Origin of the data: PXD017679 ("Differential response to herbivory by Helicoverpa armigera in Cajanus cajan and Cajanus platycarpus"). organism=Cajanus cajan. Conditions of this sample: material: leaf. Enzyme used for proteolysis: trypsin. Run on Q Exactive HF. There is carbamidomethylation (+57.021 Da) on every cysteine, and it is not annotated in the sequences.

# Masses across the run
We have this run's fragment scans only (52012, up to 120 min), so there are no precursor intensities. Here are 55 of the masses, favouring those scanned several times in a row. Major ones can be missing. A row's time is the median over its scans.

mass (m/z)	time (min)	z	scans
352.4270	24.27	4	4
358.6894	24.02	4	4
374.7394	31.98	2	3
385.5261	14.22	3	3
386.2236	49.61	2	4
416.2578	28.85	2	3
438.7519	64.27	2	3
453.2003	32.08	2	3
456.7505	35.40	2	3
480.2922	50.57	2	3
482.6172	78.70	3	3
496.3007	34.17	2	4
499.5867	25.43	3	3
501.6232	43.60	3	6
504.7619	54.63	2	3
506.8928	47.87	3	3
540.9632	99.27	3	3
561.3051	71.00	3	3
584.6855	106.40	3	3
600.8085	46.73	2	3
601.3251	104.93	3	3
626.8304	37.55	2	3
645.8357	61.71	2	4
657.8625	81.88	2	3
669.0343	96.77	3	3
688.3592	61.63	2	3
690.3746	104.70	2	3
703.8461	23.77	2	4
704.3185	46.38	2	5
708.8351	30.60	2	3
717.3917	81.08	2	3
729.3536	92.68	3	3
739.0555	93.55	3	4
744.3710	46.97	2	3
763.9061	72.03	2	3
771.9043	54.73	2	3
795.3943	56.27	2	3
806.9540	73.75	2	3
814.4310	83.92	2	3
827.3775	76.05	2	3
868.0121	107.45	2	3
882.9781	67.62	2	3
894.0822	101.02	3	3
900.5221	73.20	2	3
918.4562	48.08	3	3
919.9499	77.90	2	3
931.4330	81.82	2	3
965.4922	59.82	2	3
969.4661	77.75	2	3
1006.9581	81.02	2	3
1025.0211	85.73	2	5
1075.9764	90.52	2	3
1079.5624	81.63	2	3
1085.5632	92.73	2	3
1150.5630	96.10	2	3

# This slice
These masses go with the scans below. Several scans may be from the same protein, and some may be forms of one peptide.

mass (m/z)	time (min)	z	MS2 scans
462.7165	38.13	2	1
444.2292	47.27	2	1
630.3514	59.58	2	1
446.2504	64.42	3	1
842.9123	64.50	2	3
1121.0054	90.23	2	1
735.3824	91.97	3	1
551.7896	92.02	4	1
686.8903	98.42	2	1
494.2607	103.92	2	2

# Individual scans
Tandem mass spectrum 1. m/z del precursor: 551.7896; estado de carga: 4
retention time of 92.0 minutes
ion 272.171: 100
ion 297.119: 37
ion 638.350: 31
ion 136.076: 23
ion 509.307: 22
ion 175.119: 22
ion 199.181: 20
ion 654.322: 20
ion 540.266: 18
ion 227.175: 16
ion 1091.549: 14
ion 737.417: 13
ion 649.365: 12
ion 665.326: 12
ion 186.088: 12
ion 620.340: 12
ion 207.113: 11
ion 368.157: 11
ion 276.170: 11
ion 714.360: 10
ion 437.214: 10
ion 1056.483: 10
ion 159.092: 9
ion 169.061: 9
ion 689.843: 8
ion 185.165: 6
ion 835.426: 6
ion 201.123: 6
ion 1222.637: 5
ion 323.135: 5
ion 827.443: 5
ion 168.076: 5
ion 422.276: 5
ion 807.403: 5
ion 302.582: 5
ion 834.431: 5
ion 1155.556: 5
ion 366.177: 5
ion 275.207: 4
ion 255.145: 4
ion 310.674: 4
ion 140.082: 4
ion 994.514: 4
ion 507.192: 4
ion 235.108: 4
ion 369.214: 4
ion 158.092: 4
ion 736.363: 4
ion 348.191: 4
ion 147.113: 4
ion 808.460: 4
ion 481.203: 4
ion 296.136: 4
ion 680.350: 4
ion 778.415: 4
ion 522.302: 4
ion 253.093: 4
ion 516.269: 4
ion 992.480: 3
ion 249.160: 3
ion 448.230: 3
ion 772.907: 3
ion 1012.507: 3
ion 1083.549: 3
Call: QGQAYIALHDIDAAVESFKK
Conf.: 0.99
Protein: peptidylprolyl isomerase (KK1_020560, A0A151UAH7)
Identified fragments:
136.076	Y immonium
147.113	y1
158.092	a2
168.076	b2-H2O
169.061	b2-NH3
186.088	b2
207.113	internal-AY-CO
235.108	internal-AY
253.093	internal-HD
275.207	y2
276.170	internal-FK
296.136	b3-H2O
297.119	b3-NH3
310.674	y5-H2O²⁺
348.191	internal-AYI
366.177	internal-LHD
368.157	b4-NH3
369.214	y6²⁺
422.276	y3
437.214	internal-ALHD
481.203	internal-HDID
509.307	y4
540.266	b10-H2O²⁺
620.340	y5-H2O
638.350	y5
654.322	b12-H2O²⁺
680.350	y12²⁺
689.843	b13-H2O²⁺
714.360	b7-H2O
737.417	y6
808.460	y7
827.443	b8-H2O
994.514	y9
1222.637	y11

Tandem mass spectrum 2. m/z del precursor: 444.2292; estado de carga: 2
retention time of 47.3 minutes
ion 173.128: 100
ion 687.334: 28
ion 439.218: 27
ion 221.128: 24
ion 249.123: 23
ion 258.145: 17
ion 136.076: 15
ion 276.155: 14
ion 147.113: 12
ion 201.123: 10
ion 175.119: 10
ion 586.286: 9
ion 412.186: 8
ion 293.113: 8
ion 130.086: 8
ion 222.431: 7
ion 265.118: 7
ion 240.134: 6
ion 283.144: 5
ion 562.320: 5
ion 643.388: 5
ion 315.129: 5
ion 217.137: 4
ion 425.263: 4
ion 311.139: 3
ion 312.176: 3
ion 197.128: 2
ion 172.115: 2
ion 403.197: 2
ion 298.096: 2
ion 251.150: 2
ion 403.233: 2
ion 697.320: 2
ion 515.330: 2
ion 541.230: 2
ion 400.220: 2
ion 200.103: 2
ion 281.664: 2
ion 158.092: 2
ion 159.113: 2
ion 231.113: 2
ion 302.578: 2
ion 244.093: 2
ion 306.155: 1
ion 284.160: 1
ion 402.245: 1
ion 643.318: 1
Call: SITFYEK
Conf.: 0.99
Protein: lactoylglutathione lyase (KK1_004543, A0A151SU07)
Identified fragments:
130.086	y1-NH3
136.076	Y immonium
147.113	y1
173.128	a2
201.123	b2
221.128	internal-TF-CO
231.113	internal-TF-H2O
249.123	internal-TF
258.145	y2-H2O
265.118	internal-YE-CO
276.155	y2
283.144	internal-FY-CO
284.160	b3-H2O
293.113	internal-YE
311.139	internal-FY
412.186	internal-TFY
439.218	y3
541.230	internal-TFYE
586.286	y4
687.334	y5
Another precursor seems to contribute: AGADIVSVHCEQSSTIHLHR/5 at m/z 444.22, with y1 175.119, b3 200.103, y2 312.176, b4 315.129, y3 425.263, y4 562.320

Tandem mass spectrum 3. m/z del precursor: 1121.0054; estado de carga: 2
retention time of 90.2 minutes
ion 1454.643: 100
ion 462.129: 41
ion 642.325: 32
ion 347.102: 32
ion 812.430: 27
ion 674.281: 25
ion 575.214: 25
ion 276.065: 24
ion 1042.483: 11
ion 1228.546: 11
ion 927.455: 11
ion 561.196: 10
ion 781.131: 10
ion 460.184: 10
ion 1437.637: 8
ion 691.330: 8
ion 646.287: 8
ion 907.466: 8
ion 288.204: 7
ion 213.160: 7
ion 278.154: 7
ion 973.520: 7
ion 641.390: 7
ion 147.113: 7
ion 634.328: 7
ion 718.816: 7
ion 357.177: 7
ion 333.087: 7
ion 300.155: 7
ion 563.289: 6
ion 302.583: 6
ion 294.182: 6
Call: IVDCGEIPEGEDDGISNFFK
Conf.: 0.99
Protein: peptidylprolyl isomerase (KK1_020560, A0A151UAH7)
Identified fragments:
147.113	y1
213.160	b2
276.065	internal-DC
294.182	y2
300.155	internal-GEI
333.087	internal-DCG
347.102	internal-CGE
460.184	internal-CGEI
462.129	internal-DCGE
642.325	y5
646.287	a6
674.281	b6
718.816	y13-H2O²⁺
812.430	y7
927.455	y8
1042.483	y9
1228.546	y11
1454.643	y13

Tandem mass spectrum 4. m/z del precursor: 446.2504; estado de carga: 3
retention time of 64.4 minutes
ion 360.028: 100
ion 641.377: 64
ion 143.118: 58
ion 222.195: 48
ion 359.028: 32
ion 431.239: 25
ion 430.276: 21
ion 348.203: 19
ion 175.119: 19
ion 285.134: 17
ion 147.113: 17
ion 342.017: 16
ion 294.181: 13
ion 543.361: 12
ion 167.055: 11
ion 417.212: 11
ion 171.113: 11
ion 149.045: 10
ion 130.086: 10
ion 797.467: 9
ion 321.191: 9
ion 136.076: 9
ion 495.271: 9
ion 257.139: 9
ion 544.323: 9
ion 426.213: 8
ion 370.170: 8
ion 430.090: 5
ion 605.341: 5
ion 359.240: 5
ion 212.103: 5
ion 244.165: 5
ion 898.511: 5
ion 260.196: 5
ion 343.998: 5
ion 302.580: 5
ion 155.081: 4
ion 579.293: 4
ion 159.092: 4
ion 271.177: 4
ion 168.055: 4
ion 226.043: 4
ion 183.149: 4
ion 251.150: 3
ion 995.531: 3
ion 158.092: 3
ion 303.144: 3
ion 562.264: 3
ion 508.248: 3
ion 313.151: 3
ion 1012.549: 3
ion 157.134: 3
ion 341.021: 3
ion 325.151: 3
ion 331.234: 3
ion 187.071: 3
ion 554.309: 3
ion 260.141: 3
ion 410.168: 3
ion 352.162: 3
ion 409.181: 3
Call: GIGPNTGVPLHFK
Conf.: 0.99
Protein: peptidylprolyl isomerase (KK1_020560, A0A151UAH7)
Identified fragments:
130.086	y1-NH3
143.118	a2
147.113	y1
171.113	b2
294.181	y2
313.151	internal-PNT
321.191	y5²⁺
348.203	internal-PLH
370.170	internal-GPNT
431.239	y3
495.271	internal-PLHF
544.323	y4
579.293	b7-H2O
641.377	y5
797.467	y7
898.511	y8
995.531	y9-NH3
1012.549	y9

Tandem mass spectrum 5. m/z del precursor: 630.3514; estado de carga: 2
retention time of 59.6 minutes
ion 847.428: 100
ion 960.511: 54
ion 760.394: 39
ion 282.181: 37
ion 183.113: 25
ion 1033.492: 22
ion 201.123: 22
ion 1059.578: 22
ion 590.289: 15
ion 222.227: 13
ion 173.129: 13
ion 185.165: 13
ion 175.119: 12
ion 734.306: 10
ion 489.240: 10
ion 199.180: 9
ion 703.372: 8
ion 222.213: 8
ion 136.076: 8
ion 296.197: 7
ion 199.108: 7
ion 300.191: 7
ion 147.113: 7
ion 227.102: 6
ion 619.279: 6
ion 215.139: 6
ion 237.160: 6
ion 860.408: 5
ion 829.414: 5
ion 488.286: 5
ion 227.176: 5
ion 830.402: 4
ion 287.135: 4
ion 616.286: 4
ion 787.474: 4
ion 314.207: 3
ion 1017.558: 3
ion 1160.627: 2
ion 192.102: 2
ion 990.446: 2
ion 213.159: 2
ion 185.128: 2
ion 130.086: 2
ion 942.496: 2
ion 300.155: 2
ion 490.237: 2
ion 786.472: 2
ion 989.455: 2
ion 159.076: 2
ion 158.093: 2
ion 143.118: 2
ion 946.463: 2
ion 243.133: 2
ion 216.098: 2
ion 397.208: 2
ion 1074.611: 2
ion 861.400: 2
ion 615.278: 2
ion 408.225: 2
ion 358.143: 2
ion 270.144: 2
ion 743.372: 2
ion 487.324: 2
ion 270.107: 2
Call: VTVISGLTGQER
Conf.: 0.99
Protein: YdbS-like PH domain-containing protein (KK1_012126, A0A151TFN3)
Identified fragments:
158.093	y1-NH3
159.076	internal-TG
173.129	a2
175.119	y1
183.113	b2-H2O
185.165	internal-VI-CO
201.123	b2
213.159	internal-VI
215.139	internal-LT
282.181	b3-H2O
287.135	y2-NH3
296.197	internal-TVI-H2O
300.191	b3
314.207	internal-TVI
489.240	y4
590.289	y5
703.372	y6
743.372	y7-NH3
760.394	y7
829.414	y8-H2O
830.402	y8-NH3
847.428	y8
942.496	y9-H2O
960.511	y9
1059.578	y10
1160.627	y11

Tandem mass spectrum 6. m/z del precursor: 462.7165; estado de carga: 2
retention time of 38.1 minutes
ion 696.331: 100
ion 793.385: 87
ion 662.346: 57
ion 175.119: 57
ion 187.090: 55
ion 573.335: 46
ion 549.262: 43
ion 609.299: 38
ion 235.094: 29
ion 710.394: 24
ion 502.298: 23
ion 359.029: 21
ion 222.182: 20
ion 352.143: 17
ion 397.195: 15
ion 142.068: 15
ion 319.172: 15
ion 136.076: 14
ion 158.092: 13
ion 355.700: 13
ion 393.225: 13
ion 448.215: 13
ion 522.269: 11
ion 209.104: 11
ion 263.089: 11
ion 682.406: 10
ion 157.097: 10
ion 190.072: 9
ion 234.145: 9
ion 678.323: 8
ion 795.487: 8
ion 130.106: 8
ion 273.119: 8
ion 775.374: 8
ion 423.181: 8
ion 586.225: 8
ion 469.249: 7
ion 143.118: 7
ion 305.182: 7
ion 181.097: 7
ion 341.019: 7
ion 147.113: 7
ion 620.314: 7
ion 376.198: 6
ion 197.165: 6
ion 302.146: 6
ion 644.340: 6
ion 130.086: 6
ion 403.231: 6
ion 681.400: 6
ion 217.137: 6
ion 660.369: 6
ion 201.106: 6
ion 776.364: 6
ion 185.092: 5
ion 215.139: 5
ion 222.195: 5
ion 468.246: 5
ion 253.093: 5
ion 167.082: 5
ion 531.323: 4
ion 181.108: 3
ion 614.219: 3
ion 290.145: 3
Call: MPSSEFAR
Conf.: 0.99
Protein: DNA sliding clamp PCNA (KK1_015623, A0A151SZE0)
Identified fragments:
158.092	y1-NH3
175.119	y1
201.106	a2
376.198	y3-NH3
393.225	y3
397.195	y7²⁺
522.269	y4
609.299	y5
678.323	y6-H2O
696.331	y6
775.374	y7-H2O
776.364	y7-NH3
793.385	y7

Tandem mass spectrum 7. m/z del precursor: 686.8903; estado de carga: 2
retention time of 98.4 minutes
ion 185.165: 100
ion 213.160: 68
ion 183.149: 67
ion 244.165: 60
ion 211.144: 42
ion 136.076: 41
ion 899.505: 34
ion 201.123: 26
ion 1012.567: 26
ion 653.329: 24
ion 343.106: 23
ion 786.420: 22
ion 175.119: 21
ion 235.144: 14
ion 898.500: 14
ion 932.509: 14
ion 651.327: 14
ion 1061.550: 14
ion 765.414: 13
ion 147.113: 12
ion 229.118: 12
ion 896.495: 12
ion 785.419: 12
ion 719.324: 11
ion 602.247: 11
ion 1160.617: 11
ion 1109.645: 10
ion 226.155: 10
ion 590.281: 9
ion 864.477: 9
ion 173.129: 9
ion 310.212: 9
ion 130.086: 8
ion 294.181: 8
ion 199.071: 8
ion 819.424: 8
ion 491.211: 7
Call: IVVELFDDVVPK
Conf.: 0.95
Protein: peptidylprolyl isomerase (KK1_020560, A0A151UAH7)
Identified fragments:
130.086	y1-NH3
147.113	y1
185.165	a2
213.160	b2
226.155	y2-H2O
244.165	y2
491.211	internal-LFDD
819.424	y7
932.509	y8
1061.550	y9
1160.617	y10

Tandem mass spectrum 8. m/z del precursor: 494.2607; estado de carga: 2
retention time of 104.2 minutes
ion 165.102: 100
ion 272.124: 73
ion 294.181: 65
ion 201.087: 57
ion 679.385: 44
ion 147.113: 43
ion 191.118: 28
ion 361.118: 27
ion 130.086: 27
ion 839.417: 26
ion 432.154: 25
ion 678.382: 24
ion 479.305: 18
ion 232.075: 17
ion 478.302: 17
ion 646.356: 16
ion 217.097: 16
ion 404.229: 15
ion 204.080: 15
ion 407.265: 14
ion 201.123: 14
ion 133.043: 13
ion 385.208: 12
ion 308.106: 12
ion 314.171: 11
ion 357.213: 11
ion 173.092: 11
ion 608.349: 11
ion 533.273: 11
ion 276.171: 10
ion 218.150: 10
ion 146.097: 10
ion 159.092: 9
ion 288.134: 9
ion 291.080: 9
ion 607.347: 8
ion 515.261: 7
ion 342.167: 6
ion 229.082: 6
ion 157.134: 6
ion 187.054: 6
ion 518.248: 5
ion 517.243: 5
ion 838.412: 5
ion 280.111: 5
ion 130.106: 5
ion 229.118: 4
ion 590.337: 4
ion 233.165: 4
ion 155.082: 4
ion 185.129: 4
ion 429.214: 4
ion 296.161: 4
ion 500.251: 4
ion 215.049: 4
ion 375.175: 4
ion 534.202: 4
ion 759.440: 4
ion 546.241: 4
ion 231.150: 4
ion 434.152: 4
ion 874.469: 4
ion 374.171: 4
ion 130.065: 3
Call: [+42.0106]-ADLLEWAK
Conf.: 0.99
Protein: lactoylglutathione lyase (KK1_004543, A0A151SU07)
Identified fragments:
130.086	y1-NH3
147.113	y1
159.092	W immonium
201.087	a2
201.123	y2-NH3
218.150	y2
229.082	b2
314.171	a3
342.167	b3
404.229	y3
429.214	internal-LEW
500.251	internal-LEWA
515.261	y4-H2O
533.273	y4
646.356	y5
759.440	y6
874.469	y7

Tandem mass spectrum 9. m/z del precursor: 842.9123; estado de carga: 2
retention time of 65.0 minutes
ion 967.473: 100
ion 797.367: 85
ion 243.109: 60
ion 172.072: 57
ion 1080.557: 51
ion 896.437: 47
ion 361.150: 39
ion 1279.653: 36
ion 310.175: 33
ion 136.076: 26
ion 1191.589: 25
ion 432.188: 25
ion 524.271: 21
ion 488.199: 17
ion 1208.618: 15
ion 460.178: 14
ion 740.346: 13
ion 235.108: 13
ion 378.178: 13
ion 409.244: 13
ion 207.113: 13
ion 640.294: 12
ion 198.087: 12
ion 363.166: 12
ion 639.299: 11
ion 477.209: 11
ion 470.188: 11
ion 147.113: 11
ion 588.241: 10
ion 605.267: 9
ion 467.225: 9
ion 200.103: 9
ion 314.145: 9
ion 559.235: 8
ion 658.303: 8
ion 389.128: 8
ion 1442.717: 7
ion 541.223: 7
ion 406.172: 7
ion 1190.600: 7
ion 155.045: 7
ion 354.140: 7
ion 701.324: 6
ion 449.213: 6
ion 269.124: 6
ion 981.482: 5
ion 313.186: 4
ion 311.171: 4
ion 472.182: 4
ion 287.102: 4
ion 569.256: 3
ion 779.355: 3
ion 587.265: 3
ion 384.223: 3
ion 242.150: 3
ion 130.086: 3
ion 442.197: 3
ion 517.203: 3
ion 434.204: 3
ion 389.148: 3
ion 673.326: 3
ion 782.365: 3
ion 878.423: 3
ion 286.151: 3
Call: GNAYAQIAVGTDDVYK
Conf.: 0.99
Protein: lactoylglutathione lyase (KK1_004543, A0A151SU07)
Identified fragments:
130.086	y1-NH3
136.076	Y immonium
147.113	y1
155.045	b2-NH3
172.072	b2
200.103	internal-AQ
207.113	internal-AY-CO
235.108	internal-AY
242.150	internal-QI
243.109	b3
310.175	y2
313.186	internal-AQI
363.166	internal-YAQ
378.178	a4
384.223	internal-AQIA
389.128	internal-GTDD
389.148	b4-NH3
406.172	b4
409.244	y3
434.204	internal-AYAQ
449.213	a5
460.178	b5-NH3
477.209	b5
524.271	y4
588.241	b6-NH3
605.267	b6
639.299	y5
701.324	b7-NH3
740.346	y6
779.355	y7-H2O
797.367	y7
878.423	y8-H2O
896.437	y8
967.473	y9
1080.557	y10
1190.600	y11-H2O
1191.589	y11-NH3
1208.618	y11
1279.653	y12
1442.717	y13

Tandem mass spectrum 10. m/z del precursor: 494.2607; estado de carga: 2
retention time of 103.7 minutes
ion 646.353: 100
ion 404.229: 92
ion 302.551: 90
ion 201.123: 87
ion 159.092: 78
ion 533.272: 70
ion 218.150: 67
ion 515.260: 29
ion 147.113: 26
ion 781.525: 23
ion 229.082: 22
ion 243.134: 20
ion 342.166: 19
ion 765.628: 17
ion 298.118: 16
Same precursor as scan 8. Shared peaks include that scan's b2, b3, y1, y2, y3, y4 and y5.
Call: [+42.0106]-ADLLEWAK
Conf.: 0.99
Protein: lactoylglutathione lyase (KK1_004543, A0A151SU07)
Identified fragments:
147.113	y1
159.092	W immonium
201.123	y2-NH3
218.150	y2
229.082	b2
243.134	internal-LE
342.166	b3
404.229	y3
515.260	y4-H2O
533.272	y4
646.353	y5

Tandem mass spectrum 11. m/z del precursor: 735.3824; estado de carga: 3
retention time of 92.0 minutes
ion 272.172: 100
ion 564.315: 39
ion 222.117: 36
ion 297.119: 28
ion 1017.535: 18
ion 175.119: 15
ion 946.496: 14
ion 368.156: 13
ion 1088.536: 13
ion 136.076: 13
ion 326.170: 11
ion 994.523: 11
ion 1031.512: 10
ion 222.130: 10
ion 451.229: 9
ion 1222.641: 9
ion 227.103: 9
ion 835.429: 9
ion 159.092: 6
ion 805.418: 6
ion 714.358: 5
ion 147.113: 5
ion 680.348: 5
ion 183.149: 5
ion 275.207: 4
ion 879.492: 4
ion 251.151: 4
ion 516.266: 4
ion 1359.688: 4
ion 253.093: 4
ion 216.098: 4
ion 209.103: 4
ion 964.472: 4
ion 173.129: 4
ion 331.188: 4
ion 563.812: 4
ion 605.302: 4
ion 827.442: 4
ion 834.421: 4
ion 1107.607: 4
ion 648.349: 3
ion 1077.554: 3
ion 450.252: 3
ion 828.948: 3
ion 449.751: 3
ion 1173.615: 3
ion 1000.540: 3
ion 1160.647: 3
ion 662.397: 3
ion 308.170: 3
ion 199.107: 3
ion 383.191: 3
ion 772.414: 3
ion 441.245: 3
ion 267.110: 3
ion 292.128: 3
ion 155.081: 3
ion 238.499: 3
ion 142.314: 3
Same neutral mass as scan 1, in a different charge state and at about the same time. The peaks in common include that scan's y1, y2, y9, y11 and y12²⁺.
Call: QGQAYIALHDIDAAVESFKK
Conf.: 0.90
Protein: peptidylprolyl isomerase (KK1_020560, A0A151UAH7)
Identified fragments:
136.076	Y immonium
147.113	y1
275.207	y2
297.119	b3-NH3
368.156	b4-NH3
680.348	y12²⁺
714.358	b7-H2O
772.414	y14²⁺
827.442	b8-H2O
828.948	y15²⁺
879.492	y8
994.523	y9
1107.607	y10
1222.641	y11
1359.688	y12

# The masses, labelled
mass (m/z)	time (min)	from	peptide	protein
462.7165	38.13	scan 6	MPSSEFAR	DNA sliding clamp PCNA (A0A151SZE0)
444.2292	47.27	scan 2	SITFYEK	lactoylglutathione lyase (A0A151SU07)
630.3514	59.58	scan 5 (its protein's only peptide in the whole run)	VTVISGLTGQER	YdbS-like PH domain-containing protein (A0A151TFN3) (rests on one peptide)
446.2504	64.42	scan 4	GIGPNTGVPLHFK	peptidylprolyl isomerase (A0A151UAH7)
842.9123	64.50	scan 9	GNAYAQIAVGTDDVYK	lactoylglutathione lyase (A0A151SU07)
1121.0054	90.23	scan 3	IVDCGEIPEGEDDGISNFFK	peptidylprolyl isomerase (A0A151UAH7)
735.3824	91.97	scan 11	QGQAYIALHDIDAAVESFKK	peptidylprolyl isomerase (A0A151UAH7)
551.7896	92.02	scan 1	QGQAYIALHDIDAAVESFKK	peptidylprolyl isomerase (A0A151UAH7)
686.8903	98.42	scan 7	IVVELFDDVVPK	peptidylprolyl isomerase (A0A151UAH7)
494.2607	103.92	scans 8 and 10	[+42.0106]-ADLLEWAK	lactoylglutathione lyase (A0A151SU07)

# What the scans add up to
- Scans 1, 3, 4, 7 and 11: 4 peptides of peptidylprolyl isomerase (KK1_020560, A0A151UAH7). These scans cover residues 20-31, 45-57, 167-186 and 304-323 of its 361 residues.
- Scans 2, 8, 9 and 10: 3 peptides of lactoylglutathione lyase (KK1_004543, A0A151SU07). These scans cover residues 2-9, 158-164 and 211-226 of its 280 residues.